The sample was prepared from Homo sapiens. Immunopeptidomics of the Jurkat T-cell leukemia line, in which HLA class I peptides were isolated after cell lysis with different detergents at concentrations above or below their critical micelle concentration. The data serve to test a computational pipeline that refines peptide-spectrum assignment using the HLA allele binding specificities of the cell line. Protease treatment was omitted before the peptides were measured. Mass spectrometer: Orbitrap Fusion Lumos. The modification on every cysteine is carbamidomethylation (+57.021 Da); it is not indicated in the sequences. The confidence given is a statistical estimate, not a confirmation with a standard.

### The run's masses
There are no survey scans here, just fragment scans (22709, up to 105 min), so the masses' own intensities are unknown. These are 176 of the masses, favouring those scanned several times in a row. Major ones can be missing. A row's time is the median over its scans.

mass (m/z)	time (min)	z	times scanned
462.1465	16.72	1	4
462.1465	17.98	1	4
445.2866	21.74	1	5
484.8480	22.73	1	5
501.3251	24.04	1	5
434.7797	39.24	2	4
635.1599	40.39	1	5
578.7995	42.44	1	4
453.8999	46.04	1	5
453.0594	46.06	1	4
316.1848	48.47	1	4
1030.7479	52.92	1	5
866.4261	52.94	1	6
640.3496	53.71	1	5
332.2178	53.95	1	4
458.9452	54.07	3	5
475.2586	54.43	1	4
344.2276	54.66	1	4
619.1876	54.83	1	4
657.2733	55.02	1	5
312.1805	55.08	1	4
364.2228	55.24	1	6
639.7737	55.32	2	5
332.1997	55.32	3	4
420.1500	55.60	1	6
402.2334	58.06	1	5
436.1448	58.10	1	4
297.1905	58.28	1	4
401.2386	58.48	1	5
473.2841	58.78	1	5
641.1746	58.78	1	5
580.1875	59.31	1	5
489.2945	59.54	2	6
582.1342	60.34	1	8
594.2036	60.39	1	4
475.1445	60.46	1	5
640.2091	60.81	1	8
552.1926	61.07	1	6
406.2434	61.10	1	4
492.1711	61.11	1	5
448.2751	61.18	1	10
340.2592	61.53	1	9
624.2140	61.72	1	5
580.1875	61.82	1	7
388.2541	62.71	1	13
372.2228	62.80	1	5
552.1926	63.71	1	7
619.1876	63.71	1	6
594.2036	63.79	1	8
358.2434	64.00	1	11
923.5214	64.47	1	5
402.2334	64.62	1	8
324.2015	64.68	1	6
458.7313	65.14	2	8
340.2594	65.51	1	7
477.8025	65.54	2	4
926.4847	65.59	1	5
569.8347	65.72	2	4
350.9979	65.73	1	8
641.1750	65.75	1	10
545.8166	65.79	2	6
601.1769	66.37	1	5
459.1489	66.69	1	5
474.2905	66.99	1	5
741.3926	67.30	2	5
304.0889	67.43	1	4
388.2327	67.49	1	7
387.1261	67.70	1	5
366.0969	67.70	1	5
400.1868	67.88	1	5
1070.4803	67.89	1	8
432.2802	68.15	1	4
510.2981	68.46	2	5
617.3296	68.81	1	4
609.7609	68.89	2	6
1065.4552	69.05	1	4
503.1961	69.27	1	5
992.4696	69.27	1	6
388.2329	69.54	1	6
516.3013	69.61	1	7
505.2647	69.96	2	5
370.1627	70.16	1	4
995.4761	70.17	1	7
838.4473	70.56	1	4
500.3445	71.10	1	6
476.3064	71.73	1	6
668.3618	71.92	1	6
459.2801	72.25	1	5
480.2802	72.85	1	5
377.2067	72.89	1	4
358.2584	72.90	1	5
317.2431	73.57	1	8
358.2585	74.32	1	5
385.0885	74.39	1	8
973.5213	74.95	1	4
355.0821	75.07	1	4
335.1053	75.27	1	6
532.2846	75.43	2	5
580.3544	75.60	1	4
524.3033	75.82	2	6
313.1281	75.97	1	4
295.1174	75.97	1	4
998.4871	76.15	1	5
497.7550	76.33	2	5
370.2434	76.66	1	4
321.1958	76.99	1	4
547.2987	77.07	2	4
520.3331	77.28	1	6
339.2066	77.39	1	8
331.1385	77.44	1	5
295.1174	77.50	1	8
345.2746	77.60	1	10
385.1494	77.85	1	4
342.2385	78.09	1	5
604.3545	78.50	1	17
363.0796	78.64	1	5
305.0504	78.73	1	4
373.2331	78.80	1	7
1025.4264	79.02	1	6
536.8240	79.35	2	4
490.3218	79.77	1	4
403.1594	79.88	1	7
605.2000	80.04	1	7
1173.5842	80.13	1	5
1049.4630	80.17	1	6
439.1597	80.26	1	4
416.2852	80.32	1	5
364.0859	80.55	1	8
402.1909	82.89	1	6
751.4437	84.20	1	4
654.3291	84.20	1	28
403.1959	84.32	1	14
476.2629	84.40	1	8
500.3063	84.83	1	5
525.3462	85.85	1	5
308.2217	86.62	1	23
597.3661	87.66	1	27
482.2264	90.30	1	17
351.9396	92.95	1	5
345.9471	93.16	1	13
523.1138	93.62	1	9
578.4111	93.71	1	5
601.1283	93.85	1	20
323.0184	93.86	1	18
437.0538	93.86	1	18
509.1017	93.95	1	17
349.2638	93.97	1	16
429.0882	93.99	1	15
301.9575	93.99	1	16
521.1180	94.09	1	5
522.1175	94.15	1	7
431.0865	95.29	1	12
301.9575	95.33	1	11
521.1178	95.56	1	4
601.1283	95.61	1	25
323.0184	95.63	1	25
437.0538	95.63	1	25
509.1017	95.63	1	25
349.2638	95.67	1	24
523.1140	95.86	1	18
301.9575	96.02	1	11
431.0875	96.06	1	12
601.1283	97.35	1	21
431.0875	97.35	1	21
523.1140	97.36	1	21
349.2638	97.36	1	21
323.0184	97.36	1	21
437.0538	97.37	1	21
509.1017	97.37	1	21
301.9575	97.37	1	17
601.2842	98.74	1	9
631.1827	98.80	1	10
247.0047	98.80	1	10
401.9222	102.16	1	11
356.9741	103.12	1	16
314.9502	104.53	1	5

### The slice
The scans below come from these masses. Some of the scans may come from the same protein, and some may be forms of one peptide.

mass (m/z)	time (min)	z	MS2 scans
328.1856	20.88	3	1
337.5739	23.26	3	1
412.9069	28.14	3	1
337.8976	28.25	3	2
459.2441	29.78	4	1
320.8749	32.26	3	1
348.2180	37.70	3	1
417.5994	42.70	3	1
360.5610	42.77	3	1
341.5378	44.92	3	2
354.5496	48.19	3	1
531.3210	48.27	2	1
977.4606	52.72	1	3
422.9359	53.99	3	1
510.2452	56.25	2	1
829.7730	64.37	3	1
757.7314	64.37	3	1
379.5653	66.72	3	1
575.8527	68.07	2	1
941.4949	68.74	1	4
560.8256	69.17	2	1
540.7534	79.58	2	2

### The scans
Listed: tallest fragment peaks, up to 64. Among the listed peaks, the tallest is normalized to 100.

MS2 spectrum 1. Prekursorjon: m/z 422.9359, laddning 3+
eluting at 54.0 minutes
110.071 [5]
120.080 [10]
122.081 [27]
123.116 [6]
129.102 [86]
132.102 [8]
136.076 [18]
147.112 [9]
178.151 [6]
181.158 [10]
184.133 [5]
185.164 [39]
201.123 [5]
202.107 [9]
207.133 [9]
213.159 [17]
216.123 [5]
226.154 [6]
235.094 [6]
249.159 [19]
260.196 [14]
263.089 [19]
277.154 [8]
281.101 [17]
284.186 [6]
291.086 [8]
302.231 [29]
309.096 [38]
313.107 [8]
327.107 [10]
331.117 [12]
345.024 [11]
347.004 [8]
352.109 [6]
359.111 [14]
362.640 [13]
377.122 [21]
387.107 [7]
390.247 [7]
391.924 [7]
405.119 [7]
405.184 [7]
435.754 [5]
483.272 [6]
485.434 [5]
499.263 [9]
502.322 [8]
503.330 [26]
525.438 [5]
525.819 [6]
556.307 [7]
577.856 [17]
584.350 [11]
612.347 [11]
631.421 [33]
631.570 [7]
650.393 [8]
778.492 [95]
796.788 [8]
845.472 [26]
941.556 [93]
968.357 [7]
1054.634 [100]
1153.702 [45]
Leading candidate: IVLYFKLRSK 99%
Peaks accounted for: y8 = 1054.634 | y6 = 778.492 | y7 = 941.556 | y1-18 = 129.102 | y9 = 1153.702 | a2 = 185.164 | y5 = 631.421 | y4 = 503.330 | internal LY-28 = 249.159 | Imm-Y = 136.076 | b2 = 213.159 | Imm-F = 120.080 | y1 = 147.112 | internal LY = 277.154 | y3 = 390.247

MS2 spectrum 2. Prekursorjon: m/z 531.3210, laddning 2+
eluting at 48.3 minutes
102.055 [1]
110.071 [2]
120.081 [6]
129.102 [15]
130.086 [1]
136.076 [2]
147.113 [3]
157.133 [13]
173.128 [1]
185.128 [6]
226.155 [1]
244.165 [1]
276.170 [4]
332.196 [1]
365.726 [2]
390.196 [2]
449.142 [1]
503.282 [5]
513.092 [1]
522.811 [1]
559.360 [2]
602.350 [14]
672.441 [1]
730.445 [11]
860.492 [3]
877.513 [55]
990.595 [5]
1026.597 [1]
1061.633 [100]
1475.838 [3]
Leading candidate: AIFKVLNEK 99%
Peaks accounted for: precursor = 1061.633 | y7 = 877.513 | y1-18 = 129.102 | y5 = 602.350 | a2 = 157.133 | y6 = 730.445 | b2 = 185.128 | Imm-F = 120.081 | y8 = 990.595 | y4 = 503.282 | internal FK = 276.170 | y1 = 147.113 | y7-17 = 860.492 | y6^2 = 365.726 | y3 = 390.196 | b5 = 559.360 | precursor-17^2 = 522.811 | b6 = 672.441 | y1-17 = 130.086 | b3 = 332.196 | Imm-E = 102.055

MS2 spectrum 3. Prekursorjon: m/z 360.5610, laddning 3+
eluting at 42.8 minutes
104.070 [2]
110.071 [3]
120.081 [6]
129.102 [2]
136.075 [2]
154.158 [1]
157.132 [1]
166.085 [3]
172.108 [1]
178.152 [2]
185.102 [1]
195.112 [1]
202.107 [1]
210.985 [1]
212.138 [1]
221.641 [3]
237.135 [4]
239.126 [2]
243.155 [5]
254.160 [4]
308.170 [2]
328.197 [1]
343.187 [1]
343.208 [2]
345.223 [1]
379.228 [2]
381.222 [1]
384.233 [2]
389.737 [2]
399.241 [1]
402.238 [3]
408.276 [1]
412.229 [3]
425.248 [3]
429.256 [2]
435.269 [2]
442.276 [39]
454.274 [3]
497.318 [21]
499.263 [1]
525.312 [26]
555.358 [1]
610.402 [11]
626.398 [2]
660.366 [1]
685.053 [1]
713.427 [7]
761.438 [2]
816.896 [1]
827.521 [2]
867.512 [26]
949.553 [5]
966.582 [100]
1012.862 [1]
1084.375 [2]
Leading candidate: LPRSALPRAV 99%
Peaks accounted for: y9 = 966.582 | y4 = 442.276 | b5 = 525.312 | a5 = 497.318 | y7 = 713.427 | y9-17 = 949.553 | internal PR = 254.160 | internal PRSA = 412.229 | y4^2 = 221.641 | b4 = 454.274 | y4-17 = 425.248 | y8^2 = 435.269 | y6 = 626.398 | y3-17 = 328.197 | y3 = 345.223 | y5 = 555.358

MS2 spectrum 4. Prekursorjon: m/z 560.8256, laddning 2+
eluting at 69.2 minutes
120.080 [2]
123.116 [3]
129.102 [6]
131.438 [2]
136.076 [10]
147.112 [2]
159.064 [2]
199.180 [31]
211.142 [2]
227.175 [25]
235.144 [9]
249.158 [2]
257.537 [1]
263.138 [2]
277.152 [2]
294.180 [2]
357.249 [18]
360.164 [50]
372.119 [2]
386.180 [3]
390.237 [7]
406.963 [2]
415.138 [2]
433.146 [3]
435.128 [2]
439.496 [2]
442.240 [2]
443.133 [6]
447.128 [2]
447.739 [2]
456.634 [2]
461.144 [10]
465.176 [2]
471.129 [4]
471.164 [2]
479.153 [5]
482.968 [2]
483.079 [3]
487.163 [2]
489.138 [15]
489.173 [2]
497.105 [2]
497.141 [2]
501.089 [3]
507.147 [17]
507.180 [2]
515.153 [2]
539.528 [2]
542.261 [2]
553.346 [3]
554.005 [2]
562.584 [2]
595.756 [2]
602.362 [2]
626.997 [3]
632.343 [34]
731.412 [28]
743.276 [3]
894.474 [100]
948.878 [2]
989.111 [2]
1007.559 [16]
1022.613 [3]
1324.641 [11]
Leading candidate: ILYVGSMPLK 99%
Peaks accounted for: y8 = 894.474 | y6 = 632.343 | a2 = 199.180 | y7 = 731.412 | b2 = 227.175 | y3 = 357.249 | y9 = 1007.559 | Imm-Y = 136.076 | internal YV-28 = 235.144 | b3 = 390.237 | y1-18 = 129.102 | internal LY-28 = 249.158 | y1 = 147.112 | y8^2 = 447.739 | internal LY = 277.152 | internal YV = 263.138 | internal PL = 211.142

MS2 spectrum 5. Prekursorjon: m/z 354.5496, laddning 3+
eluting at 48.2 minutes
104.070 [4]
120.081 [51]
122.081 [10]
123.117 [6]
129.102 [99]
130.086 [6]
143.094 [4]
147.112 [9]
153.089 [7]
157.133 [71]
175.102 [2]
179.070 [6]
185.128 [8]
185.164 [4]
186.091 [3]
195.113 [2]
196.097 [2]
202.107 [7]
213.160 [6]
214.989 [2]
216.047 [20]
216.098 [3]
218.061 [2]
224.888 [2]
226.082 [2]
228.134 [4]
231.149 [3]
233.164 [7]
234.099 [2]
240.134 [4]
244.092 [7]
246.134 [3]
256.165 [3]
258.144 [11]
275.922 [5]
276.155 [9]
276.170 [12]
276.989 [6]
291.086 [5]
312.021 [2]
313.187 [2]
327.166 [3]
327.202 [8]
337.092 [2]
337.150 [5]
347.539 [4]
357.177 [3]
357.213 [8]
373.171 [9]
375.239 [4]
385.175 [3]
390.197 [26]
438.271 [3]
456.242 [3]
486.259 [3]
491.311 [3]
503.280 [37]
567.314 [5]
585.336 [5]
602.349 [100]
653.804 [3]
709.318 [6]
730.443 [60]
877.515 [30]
Same neutral mass as scan 2, at another charge and at about the same time. Recurring here: that scan's b2, y1, y3, y4, y5, y6 and y7.
Leading candidate: AIFKVLNEK 99%
Peaks accounted for: y5 = 602.349 | y1-18 = 129.102 | a2 = 157.133 | y6 = 730.443 | Imm-F = 120.081 | y4 = 503.280 | y7 = 877.515 | y3 = 390.197 | internal FK = 276.170 | y2-18 = 258.144 | y2 = 276.155 | y1 = 147.112 | y3-17 = 373.171 | y6-17^2 = 357.213 | b2 = 185.128 | internal VLN = 327.202 | internal NE = 244.092 | y1-17 = 130.086 | internal VL = 213.160 | internal VL-28 = 185.164 | internal FKV = 375.239 | internal LN = 228.134 | internal VLNE = 456.242 | y4-17 = 486.259 | internal LNE = 357.177 | internal NE-28 = 216.098 | internal NE-18 = 226.082

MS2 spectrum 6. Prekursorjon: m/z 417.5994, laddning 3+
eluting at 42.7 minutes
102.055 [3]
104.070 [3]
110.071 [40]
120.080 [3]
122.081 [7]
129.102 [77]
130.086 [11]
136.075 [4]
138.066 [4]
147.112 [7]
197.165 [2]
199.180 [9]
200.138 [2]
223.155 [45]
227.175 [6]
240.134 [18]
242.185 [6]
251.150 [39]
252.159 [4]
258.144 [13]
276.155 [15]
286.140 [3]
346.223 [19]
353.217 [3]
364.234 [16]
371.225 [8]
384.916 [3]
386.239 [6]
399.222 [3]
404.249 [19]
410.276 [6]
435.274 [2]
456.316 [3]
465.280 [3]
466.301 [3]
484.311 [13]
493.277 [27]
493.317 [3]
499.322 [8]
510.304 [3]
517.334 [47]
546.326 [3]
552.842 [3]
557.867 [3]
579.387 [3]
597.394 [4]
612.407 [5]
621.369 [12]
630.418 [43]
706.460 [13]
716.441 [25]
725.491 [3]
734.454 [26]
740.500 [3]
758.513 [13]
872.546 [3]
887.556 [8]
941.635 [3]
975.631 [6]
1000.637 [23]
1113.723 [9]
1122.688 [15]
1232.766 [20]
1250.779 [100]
Leading candidate: HILEKLLKEK 99%
Peaks accounted for: precursor = 1250.779 | y1-18 = 129.102 | y4 = 517.334 | a2 = 223.155 | y5 = 630.418 | Imm-H = 110.071 | b2 = 251.150 | b4 = 493.277 | b6 = 734.454 | b6-18 = 716.441 | y8 = 1000.637 | y3 = 404.249 | b3-18 = 346.223 | b3 = 364.234 | y2 = 276.155 | y2-18 = 258.144 | y6 = 758.513 | internal ILEK = 484.311 | a6 = 706.460 | b5 = 621.369 | y1-17 = 130.086 | y9 = 1113.723 | internal IL-28 = 199.180 | y7 = 887.556 | y4-18 = 499.322 | y1 = 147.112 | y3-18 = 386.239 | internal KL = 242.185 | b8 = 975.631 | internal IL = 227.175 | y5-18 = 612.407 | Imm-E = 102.055 | b9^2 = 552.842 | y6-18 = 740.500 | a4 = 465.280 | y7-18^2 = 435.274

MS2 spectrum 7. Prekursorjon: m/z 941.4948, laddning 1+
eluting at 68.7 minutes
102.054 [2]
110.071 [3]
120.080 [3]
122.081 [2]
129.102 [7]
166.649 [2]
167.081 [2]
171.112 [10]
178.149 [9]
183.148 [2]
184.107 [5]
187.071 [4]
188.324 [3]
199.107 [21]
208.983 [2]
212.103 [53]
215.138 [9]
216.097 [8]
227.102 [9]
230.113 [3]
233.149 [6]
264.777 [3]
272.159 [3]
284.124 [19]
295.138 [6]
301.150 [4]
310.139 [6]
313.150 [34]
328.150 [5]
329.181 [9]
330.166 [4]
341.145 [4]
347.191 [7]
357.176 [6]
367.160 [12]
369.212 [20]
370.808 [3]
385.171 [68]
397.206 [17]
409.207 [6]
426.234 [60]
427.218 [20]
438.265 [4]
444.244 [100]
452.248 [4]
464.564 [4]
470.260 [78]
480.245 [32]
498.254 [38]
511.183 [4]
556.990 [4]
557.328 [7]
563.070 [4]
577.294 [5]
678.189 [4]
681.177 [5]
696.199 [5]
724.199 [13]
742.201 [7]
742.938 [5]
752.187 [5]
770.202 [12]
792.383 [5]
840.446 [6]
Leading candidate: TPEGLPNTL 99%
Peaks accounted for: y4 = 444.244 | a5 = 470.260 | b4 = 385.171 | y4-18 = 426.234 | internal PN = 212.103 | b5 = 498.254 | internal PNT = 313.150 | b5-18 = 480.245 | b2 = 199.107 | y4-17 = 427.218 | internal PEG = 284.124 | internal PEGL = 397.206 | b4-18 = 367.160 | a2 = 171.112 | internal PE = 227.102 | y2-18 = 215.138 | y3-18 = 329.181 | internal NT = 216.097 | y3 = 347.191 | y5 = 557.328 | internal PNT-18 = 295.138 | a4 = 357.176 | y2 = 233.149 | y8 = 840.446 | b8-18 = 792.383 | b6-18 = 577.294 | internal PN-28 = 184.107 | b3 = 328.150 | internal EG = 187.071 | Imm-E = 102.054

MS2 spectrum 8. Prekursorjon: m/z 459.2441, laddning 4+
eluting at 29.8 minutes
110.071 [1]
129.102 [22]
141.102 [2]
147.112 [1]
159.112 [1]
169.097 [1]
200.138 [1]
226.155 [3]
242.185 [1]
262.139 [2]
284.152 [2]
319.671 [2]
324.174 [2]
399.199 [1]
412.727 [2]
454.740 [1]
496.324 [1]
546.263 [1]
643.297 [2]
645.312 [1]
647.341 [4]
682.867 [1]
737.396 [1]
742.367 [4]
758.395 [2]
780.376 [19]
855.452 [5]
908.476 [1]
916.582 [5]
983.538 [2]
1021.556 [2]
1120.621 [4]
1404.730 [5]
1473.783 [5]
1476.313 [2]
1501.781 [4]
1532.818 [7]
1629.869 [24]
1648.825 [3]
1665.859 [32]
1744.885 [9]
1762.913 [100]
Leading candidate: APSRNGMVLKPHFHKD 99%
Peaks accounted for: y15 = 1762.913 | y14 = 1665.859 | y6 = 780.376 | y9 = 1120.621 | internal PHFHK = 647.341 | internal KP = 226.155 | y14-17 = 1648.825 | y2 = 262.139 | y8 = 1021.556 | a2 = 141.102 | internal PSRNGM = 643.297 | y4 = 546.263 | internal LK = 242.185 | y7 = 908.476 | Imm-H = 110.071 | y7^2 = 454.740 | y3 = 399.199 | b2 = 169.097

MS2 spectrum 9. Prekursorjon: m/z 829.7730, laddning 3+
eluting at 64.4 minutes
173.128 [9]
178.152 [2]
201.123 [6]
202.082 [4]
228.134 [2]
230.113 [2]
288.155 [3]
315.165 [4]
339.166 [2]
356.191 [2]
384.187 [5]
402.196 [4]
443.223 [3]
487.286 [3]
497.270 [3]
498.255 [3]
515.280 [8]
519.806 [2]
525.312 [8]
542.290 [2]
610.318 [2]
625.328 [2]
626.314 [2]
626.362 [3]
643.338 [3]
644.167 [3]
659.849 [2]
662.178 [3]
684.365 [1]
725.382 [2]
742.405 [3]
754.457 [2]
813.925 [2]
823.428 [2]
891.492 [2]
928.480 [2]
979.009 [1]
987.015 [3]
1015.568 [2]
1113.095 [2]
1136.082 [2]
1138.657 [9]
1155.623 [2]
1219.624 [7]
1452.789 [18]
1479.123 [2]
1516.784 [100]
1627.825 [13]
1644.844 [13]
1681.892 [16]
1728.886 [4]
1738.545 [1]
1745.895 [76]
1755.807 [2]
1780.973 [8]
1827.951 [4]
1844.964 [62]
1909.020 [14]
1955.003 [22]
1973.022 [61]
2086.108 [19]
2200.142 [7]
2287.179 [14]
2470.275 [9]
Leading candidate: SLSNLQVTQPTVGM(ox)NFKTPRGPV 99%
Peaks accounted for: y14 = 1516.784 | y16 = 1745.895 | y17 = 1844.964 | y18 = 1973.022 | y18-18 = 1955.003 | y19 = 2086.108 | y14-64 = 1452.789 | y16-64 = 1681.892 | y18-64 = 1909.020 | y21 = 2287.179 | y15-17 = 1627.825 | y15 = 1644.844 | a2 = 173.128 | y5 = 525.312 | b5 = 515.280 | y17-64 = 1780.973 | y20 = 2200.142 | y11 = 1219.624 | b2 = 201.123 | b4-18 = 384.187 | y17-17 = 1827.951 | internal SN = 202.082 | y16-17 = 1728.886 | internal LSN = 315.165 | b4 = 402.196 | a5 = 487.286 | y6 = 626.362 | b6 = 643.338 | b5-17 = 498.255 | y18^2 = 987.015 | internal SNLQ = 443.223 | b7 = 742.405 | b5-18 = 497.270 | b3 = 288.155 | y15-18^2 = 813.925 | b6-17 = 626.314 | internal NL = 228.134 | b7-17 = 725.382 | y11-64 = 1155.623 | internal TQ = 230.113 | y7 = 754.457 | y11^2 = 610.318 | b6-18 = 625.328 | y9 = 1015.568 | internal NLQ = 356.191 | y12^2 = 659.849

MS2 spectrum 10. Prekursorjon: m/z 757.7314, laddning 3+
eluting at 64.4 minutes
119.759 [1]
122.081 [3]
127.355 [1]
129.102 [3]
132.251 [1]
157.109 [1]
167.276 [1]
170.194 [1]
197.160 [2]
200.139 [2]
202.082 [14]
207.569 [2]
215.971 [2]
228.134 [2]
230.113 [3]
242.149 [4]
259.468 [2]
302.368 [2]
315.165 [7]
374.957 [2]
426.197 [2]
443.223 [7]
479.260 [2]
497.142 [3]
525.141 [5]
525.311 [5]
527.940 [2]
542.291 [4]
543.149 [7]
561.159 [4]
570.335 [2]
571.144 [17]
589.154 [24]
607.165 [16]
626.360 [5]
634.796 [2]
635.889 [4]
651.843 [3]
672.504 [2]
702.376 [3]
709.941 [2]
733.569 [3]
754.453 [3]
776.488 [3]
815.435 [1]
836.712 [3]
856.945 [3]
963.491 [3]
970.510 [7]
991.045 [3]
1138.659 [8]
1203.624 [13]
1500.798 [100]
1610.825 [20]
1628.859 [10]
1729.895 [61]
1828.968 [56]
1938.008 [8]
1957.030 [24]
Compared with scan 9, the neutral mass is about 216.12 Da lighter. Recurring here: scan 9's y5, y6 and y7. Shifted by that mass: that scan's y17 to 1628.859 (y15 here).
Leading candidate: SNLQVTQPTVGMNFKTPRGPV 99%
Peaks accounted for: y14 = 1500.798 | y16 = 1729.895 | y17 = 1828.968 | y18 = 1957.030 | y15-18 = 1610.825 | b2 = 202.082 | y11 = 1203.624 | y15 = 1628.859 | b4 = 443.223 | y18-17^2 = 970.510 | b3 = 315.165 | y6 = 626.360 | y5 = 525.311 | b5 = 542.291 | internal LQ = 242.149 | internal TQ = 230.113 | y13^2 = 702.376 | y16-17^2 = 856.945 | y12^2 = 651.843 | y7 = 754.453 | b4-17 = 426.197 | internal NL = 228.134 | internal NL-28 = 200.139

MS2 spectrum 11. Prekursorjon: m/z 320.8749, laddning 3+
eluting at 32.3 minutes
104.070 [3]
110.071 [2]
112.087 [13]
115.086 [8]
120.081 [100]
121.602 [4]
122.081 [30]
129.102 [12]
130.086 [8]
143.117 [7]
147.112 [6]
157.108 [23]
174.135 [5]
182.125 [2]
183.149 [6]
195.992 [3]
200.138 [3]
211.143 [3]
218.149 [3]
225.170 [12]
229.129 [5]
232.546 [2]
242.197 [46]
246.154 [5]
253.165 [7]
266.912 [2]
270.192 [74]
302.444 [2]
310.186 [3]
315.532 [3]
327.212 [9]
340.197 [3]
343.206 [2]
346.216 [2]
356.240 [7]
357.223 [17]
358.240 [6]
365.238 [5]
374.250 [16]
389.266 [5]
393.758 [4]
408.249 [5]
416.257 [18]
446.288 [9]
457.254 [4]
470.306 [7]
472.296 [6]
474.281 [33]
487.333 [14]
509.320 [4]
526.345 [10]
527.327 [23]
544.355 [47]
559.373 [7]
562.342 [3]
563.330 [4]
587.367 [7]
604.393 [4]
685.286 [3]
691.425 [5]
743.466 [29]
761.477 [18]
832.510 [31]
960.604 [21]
Leading candidate: RLFGIRAK 99%
Peaks accounted for: Imm-F = 120.081 | b2 = 270.192 | y5 = 544.355 | a2 = 242.197 | b4 = 474.281 | b6 = 743.466 | y5-17 = 527.327 | precursor = 960.604 | y3-17 = 357.223 | y3 = 374.250 | y4 = 487.333 | Imm-R-17 = 112.087 | y1-18 = 129.102 | internal GIR = 327.212 | a4 = 446.288 | y1-17 = 130.086 | y3-18 = 356.240 | b5 = 587.367 | a5 = 559.373 | y4-17 = 470.306 | b2-17 = 253.165 | y1 = 147.112 | a3 = 389.266 | b4-17^2 = 229.129 | y6 = 691.425 | b4-17 = 457.254 | y2 = 218.149 | y2-18 = 200.138 | y6^2 = 346.216 | y5^3 = 182.125

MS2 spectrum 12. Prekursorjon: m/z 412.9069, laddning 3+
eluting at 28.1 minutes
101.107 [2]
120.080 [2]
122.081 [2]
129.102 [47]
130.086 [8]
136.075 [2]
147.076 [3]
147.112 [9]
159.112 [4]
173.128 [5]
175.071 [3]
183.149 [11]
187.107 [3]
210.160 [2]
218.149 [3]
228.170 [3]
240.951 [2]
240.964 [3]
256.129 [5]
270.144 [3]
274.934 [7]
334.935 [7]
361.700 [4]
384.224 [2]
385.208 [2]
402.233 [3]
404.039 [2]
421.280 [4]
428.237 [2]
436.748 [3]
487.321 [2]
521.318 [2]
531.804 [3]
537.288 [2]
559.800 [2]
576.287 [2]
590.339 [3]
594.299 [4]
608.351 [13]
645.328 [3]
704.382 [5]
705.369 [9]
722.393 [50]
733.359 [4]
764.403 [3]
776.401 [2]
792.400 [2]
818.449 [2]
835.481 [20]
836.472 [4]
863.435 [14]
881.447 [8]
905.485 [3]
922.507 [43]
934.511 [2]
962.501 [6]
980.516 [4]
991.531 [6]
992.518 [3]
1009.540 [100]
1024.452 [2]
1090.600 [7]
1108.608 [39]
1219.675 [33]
Leading candidate: KVSSINSRFAK 99%
Peaks accounted for: y9 = 1009.540 | y6 = 722.393 | y1-18 = 129.102 | y8 = 922.507 | y10 = 1108.608 | y7 = 835.481 | y5 = 608.351 | y6-17 = 705.369 | y1 = 147.112 | y1-17 = 130.086 | b10 = 1090.600 | y9-18 = 991.531 | y6-18 = 704.382 | y6^2 = 361.700 | internal VS-28 = 159.112 | y9-17 = 992.518 | y8-17 = 905.485 | internal VS = 187.107 | y2 = 218.149 | b8^2 = 436.748 | internal SS = 175.071 | y5-18 = 590.339 | b4 = 402.233 | b2 = 228.170 | internal SS-28 = 147.076 | y4 = 521.318 | b10-17^2 = 537.288 | b8-17^2 = 428.237 | Imm-F = 120.080 | b4-17 = 385.208 | a1 = 101.107 | y7-17 = 818.449 | b2-18 = 210.160 | b4-18 = 384.224

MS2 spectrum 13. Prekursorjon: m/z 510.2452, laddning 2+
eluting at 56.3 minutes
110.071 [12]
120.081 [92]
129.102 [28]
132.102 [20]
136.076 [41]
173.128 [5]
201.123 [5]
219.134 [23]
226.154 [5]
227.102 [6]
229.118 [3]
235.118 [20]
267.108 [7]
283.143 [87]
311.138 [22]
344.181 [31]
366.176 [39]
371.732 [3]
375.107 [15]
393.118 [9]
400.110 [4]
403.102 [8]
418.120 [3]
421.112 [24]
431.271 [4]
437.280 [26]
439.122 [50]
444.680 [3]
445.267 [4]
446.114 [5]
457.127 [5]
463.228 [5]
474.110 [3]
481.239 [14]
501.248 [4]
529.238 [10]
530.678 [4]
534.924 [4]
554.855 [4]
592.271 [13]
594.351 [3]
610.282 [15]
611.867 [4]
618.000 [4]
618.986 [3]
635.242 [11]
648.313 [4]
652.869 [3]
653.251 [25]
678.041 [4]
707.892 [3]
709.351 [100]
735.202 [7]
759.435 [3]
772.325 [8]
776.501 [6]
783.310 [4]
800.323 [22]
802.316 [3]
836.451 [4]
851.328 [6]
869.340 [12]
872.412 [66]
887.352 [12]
Leading candidate: FYVEHPEV 95%
Peaks accounted for: y6 = 709.351 | Imm-F = 120.081 | a2 = 283.143 | y7 = 872.412 | Imm-Y = 136.076 | internal VEH = 366.176 | y3 = 344.181 | b2 = 311.138 | internal HP = 235.118 | y5 = 610.282 | y4 = 481.239 | y5-18 = 592.271 | Imm-H = 110.071 | internal YVEH = 529.238 | internal EH = 267.108 | internal PE = 227.102 | y4-18 = 463.228 | y2-18 = 229.118

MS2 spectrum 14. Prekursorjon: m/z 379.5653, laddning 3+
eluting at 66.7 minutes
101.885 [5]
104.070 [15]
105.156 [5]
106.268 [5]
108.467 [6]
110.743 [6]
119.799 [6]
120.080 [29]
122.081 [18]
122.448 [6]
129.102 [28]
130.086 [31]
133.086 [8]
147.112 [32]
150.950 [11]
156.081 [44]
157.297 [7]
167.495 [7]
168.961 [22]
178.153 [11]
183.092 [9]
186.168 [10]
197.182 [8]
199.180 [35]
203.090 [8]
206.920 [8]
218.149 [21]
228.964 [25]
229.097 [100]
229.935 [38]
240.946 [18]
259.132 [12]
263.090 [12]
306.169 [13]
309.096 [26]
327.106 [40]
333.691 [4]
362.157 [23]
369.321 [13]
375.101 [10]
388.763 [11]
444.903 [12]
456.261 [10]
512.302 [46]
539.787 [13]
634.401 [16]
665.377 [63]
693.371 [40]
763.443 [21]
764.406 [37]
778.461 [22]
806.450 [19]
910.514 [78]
Leading candidate: LLFERFIAK 99%
Peaks accounted for: y7 = 910.514 | y8^2 = 512.302 | a2 = 199.180 | y1 = 147.112 | y1-17 = 130.086 | Imm-F = 120.080 | y1-18 = 129.102 | a6 = 778.461 | y2 = 218.149 | y6 = 763.443 | b6 = 806.450 | y5 = 634.401

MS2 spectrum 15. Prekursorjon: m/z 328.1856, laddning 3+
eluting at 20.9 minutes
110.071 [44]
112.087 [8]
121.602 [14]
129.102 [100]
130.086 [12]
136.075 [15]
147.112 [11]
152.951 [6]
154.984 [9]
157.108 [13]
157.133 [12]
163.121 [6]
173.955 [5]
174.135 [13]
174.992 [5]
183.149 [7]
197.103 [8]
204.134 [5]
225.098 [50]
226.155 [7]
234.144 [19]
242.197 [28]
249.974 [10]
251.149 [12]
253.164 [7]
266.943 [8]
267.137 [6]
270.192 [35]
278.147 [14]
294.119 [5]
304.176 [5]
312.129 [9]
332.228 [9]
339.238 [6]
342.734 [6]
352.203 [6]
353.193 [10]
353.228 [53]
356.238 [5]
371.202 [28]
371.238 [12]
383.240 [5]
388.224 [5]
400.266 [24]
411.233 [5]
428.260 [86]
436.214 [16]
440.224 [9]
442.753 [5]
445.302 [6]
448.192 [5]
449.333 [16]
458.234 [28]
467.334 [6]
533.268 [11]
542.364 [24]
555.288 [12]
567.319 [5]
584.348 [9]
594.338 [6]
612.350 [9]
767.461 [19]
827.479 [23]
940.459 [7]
Leading candidate: RLTGPSHSK 99%
Peaks accounted for: y1-18 = 129.102 | b4 = 428.260 | b3-18 = 353.228 | internal SH = 225.098 | Imm-H = 110.071 | b2 = 270.192 | a2 = 242.197 | y4 = 458.234 | y3 = 371.202 | a4 = 400.266 | y2 = 234.144 | y5^2 = 278.147 | y1-17 = 130.086 | b3 = 371.238 | y5 = 555.288 | y1 = 147.112 | y3-18 = 353.193 | y4-18 = 440.224 | a6 = 584.348 | b6 = 612.350 | internal SHS = 312.129 | Imm-R-17 = 112.087 | internal SH-28 = 197.103 | b2-17 = 253.164 | b6-18 = 594.338 | b4-17 = 411.233 | internal SHS-18 = 294.119

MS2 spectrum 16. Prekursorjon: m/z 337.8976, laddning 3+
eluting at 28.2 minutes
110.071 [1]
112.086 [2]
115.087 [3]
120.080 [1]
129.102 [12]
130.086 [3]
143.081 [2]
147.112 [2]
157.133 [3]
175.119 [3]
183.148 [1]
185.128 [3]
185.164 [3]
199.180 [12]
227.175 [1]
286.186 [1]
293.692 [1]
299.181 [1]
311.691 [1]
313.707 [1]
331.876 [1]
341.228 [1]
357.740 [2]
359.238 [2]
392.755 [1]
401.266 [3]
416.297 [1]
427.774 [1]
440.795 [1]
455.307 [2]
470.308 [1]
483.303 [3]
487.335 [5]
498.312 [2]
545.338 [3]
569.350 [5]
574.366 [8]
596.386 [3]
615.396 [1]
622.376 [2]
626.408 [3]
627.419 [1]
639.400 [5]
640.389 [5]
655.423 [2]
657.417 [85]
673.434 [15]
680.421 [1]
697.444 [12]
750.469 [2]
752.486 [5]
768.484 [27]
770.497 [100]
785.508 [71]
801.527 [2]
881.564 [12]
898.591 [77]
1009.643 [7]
Leading candidate: IIAARALRK 98%
Peaks accounted for: y8 = 898.591 | y7 = 785.508 | y7-17 = 768.484 | y1-18 = 129.102 | y6-17 = 697.444 | y8-17 = 881.564 | a2 = 199.180 | y4 = 487.335 | internal AA-28 = 115.087 | internal IA-28 = 157.133 | y5-17 = 626.408 | internal IA = 185.128 | b6 = 596.386 | y1-17 = 130.086 | internal AA = 143.081 | y6^2 = 357.740 | Imm-R-17 = 112.086 | y1 = 147.112 | y4-17 = 470.308 | internal AAR = 299.181 | internal RAL = 341.228 | b2 = 227.175 | y3 = 416.297 | y2-17 = 286.186 | y5-17^2 = 313.707

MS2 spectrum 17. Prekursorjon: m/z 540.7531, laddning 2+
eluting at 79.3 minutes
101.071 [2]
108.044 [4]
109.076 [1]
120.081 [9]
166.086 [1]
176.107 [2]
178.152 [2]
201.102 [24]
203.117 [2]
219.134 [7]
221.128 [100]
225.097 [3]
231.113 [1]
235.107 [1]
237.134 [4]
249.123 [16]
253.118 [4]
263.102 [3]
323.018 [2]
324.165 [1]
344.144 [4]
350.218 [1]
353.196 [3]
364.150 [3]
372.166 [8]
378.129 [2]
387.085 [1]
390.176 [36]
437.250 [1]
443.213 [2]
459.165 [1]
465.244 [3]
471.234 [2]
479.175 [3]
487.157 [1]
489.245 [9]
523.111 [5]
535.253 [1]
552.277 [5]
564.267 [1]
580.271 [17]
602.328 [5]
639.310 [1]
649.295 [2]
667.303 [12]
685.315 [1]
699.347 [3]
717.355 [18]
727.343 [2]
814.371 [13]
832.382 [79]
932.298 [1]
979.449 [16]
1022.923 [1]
Leading candidate: TFDDIVHSF 99%
Peaks accounted for: a2 = 221.128 | y7 = 832.382 | y3 = 390.176 | y6 = 717.355 | b2 = 249.123 | y8 = 979.449 | y7-18 = 814.371 | Imm-F = 120.081 | y4 = 489.245 | y3-18 = 372.166 | y5 = 602.328 | internal DDI = 344.144 | internal VH = 237.134 | y2 = 253.118 | internal FD = 263.102 | b4 = 479.175 | internal HS = 225.097 | internal DIVH = 465.244 | b3 = 364.150 | y6-18 = 699.347 | internal DDIV = 443.213 | internal FDD = 378.129 | y4-18 = 471.234 | internal IVHS = 437.250 | internal VHS = 324.165 | internal IVH = 350.218 | y2-18 = 235.107 | b2-18 = 231.113 | y1 = 166.086

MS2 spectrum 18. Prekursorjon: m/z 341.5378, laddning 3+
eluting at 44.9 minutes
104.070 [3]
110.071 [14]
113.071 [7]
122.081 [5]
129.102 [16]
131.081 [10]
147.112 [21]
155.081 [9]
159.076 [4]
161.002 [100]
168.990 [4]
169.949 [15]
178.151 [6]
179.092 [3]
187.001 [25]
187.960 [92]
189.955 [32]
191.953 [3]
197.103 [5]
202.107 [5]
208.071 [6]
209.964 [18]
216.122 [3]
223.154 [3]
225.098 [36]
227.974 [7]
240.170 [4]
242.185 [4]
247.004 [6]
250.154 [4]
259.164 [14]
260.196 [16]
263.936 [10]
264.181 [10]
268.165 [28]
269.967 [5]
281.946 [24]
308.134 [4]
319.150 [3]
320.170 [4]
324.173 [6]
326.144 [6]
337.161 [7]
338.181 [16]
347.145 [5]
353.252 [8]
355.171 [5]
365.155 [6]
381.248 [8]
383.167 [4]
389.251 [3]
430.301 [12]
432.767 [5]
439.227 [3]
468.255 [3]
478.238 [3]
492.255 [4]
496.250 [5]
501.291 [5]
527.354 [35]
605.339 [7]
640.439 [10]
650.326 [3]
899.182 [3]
Leading candidate: GTSHLPGLLK 99%
Peaks accounted for: y5 = 527.354 | internal LPG = 268.165 | y1 = 147.112 | y1-18 = 129.102 | internal SHL = 338.181 | y2 = 260.196 | Imm-H = 110.071 | y4 = 430.301 | y5^2 = 264.181 | y6 = 640.439 | a2 = 131.081 | internal LPGL = 381.248 | b4-18 = 365.155 | internal TSH = 326.144 | a4 = 355.171 | y8^2 = 432.767 | b5 = 496.250 | y2-18 = 242.185 | internal SHL-18 = 320.170 | b2 = 159.076 | b4 = 383.167 | internal TSH-18 = 308.134 | b7 = 650.326 | a5 = 468.255 | b5-18 = 478.238 | internal TSHL = 439.227 | y7^2 = 389.251

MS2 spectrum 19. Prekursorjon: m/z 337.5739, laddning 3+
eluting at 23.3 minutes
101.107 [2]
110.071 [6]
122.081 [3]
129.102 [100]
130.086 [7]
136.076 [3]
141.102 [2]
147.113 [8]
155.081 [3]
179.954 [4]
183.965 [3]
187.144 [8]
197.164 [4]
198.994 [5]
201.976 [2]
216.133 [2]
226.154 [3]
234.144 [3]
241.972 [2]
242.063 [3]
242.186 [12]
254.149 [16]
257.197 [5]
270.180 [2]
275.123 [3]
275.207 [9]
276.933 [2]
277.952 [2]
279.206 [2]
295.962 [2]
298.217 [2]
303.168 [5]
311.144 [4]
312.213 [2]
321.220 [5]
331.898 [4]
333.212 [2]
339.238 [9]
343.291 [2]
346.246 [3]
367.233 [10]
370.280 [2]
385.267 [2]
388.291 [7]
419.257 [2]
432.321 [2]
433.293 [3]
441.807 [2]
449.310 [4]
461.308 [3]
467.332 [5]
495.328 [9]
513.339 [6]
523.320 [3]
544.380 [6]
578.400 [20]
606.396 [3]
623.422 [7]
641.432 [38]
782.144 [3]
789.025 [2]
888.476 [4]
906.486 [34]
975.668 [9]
Leading candidate: KLKPGVIKK 99%
Peaks accounted for: y1-18 = 129.102 | y6 = 641.432 | internal PGV = 254.149 | b2 = 242.186 | internal PGVI = 367.233 | internal LKP = 339.238 | y2 = 275.207 | internal PGVIK = 495.328 | y1 = 147.113 | b6 = 623.422 | y1-17 = 130.086 | y3 = 388.291 | y5 = 544.380 | y6^2 = 321.220 | b4 = 467.332 | y2-18 = 257.197 | precursor-17^3 = 331.898 | b6-17 = 606.396 | y8-17^2 = 433.293 | y8^2 = 441.807 | y7^2 = 385.267 | internal GVI = 270.180 | b3 = 370.280 | a1 = 101.107 | b6^2 = 312.213

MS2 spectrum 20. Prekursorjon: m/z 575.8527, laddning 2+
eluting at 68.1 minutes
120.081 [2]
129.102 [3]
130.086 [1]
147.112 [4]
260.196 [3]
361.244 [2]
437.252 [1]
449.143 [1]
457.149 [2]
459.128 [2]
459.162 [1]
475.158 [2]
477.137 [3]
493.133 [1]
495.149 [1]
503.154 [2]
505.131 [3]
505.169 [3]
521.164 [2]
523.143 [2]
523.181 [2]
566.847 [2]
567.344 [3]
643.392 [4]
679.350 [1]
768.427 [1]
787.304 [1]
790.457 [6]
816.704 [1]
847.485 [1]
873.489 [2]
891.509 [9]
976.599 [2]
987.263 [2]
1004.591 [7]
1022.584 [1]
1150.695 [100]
Leading candidate: KISWKTFLK 90%
Peaks accounted for: precursor = 1150.695 | b7 = 891.509 | b8 = 1004.591 | b5 = 643.392 | y1 = 147.112 | precursor-17^2 = 567.344 | y1-18 = 129.102 | y2 = 260.196 | Imm-F = 120.081 | a8 = 976.599 | precursor-18^2 = 566.847 | b7-18 = 873.489 | b7-18^2 = 437.252 | y1-17 = 130.086

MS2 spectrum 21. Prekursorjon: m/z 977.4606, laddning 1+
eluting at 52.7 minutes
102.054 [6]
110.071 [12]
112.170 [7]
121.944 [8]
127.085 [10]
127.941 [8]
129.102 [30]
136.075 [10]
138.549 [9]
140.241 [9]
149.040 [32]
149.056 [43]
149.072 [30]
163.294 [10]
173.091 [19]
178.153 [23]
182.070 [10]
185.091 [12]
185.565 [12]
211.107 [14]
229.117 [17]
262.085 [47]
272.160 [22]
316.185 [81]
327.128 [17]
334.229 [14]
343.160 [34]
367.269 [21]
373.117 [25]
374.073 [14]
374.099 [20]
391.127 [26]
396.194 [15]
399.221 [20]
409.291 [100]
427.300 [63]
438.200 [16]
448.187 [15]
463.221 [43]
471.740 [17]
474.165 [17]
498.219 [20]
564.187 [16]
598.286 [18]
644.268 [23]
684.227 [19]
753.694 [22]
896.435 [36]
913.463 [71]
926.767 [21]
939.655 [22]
Leading candidate: TAVENM(ox)PSL 98%
Peaks accounted for: y3 = 316.185 | precursor-64 = 913.463 | y4 = 463.221 | b6-18 = 644.268 | b3 = 272.160 | b5-17 = 498.219 | y4-64 = 399.221 | b2 = 173.091 | b6-64 = 598.286 | Imm-E = 102.054

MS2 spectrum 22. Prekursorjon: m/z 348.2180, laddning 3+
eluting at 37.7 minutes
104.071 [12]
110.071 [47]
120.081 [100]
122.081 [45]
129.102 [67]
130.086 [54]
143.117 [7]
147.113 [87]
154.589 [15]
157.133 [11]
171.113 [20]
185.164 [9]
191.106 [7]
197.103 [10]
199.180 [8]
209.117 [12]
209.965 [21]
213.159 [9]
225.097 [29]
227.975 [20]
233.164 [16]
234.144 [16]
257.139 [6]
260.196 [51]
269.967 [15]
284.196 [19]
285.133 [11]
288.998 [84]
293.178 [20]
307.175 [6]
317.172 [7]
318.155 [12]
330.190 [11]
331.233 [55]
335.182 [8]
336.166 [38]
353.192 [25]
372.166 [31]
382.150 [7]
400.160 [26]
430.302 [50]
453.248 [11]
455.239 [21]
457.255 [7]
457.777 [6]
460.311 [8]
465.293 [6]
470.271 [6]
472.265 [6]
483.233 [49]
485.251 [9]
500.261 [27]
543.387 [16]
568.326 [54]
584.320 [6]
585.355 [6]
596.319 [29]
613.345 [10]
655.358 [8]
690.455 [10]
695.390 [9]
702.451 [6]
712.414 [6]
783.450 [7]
Leading candidate: KSHFIVALK 99%
Peaks accounted for: Imm-F = 120.081 | y1 = 147.113 | y1-18 = 129.102 | y3 = 331.233 | y1-17 = 130.086 | y2 = 260.196 | y4 = 430.302 | b4-17 = 483.233 | Imm-H = 110.071 | b3-17 = 336.166 | internal SHF = 372.166 | b5-17 = 596.319 | internal SH = 225.097 | b4 = 500.261 | b3 = 353.192 | internal VA = 171.113 | internal IVA = 284.196 | y5 = 543.387 | internal HF = 285.133 | y6 = 690.455 | b5 = 613.345 | internal SH-28 = 197.103 | b6-17 = 695.390 | internal IV = 213.159 | internal SHFI = 485.251 | internal IV-28 = 185.164 | b3-18 = 335.182 | b7 = 783.450 | internal VA-28 = 143.117 | y8^2 = 457.777 | internal HF-28 = 257.139 | b5^2 = 307.175 | a4 = 472.265 | b6 = 712.414

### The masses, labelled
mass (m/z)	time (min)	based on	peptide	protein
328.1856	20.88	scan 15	RLTGPSHSK	PBRM1
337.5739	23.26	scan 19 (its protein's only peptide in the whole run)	KLKPGVIKK	LMO7 (rests on one peptide)
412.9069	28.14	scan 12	KVSSINSRFAK	EXOSC1
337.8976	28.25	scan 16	IIAARALRK	PES1
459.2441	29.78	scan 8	APSRNGMVLKPHFHKD	RPL13
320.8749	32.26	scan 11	RLFGIRAK	RPL13
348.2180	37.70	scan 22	KSHFIVALK	AURKB
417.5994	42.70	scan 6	HILEKLLKEK	PBRM1
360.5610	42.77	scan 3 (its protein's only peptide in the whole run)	LPRSALPRAV	POLG (rests on one peptide)
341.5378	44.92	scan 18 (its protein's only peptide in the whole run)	GTSHLPGLLK	TROAP (rests on one peptide)
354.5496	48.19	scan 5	AIFKVLNEK	NOP58
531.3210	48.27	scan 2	AIFKVLNEK	NOP58
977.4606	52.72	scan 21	TAVENM(ox)PSL	FASN
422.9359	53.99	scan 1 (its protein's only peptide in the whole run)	IVLYFKLRSK	ATP5MK (rests on one peptide)
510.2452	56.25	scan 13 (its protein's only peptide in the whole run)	FYVEHPEV	DDX17 (rests on one peptide)
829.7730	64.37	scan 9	SLSNLQVTQPTVGM(ox)NFKTPRGPV	RPS17
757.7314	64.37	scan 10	SNLQVTQPTVGMNFKTPRGPV	RPS17
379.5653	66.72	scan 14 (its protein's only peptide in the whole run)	LLFERFIAK	CERS5 (rests on one peptide)
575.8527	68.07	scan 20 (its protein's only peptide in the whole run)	KISWKTFLK	THOC1 (rests on one peptide)
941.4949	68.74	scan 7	TPEGLPNTL	BAZ1B
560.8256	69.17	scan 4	ILYVGSMPLK	EXOSC1
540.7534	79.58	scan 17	TFDDIVHSF	FASN

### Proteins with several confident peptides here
- Scans 4 and 12: 2 peptides of Exosome complex component CSL4 (EXOSC1, Q9Y3B2). These scans cover residues 74-84 and 87-96 of its 195 residues.
- Scans 6 and 15: 2 peptides of Protein polybromo-1 (PBRM1, Q86U86). These scans cover residues 309-317 and 612-621 of its 1689 residues.
- Scans 8 and 11: 2 peptides of Large ribosomal subunit protein eL13 (RPL13, P26373). These scans cover residues 2-17 and 190-197 of its 211 residues.
- Scans 9 and 10: 2 peptides of Small ribosomal subunit protein eS17 (RPS17, P08708). These scans cover residues 113-135 of its 135 residues.
- Scans 17 and 21: 2 peptides of Fatty acid synthase (FASN, P49327). These scans cover residues 545-553 and 1230-1238 of its 2511 residues.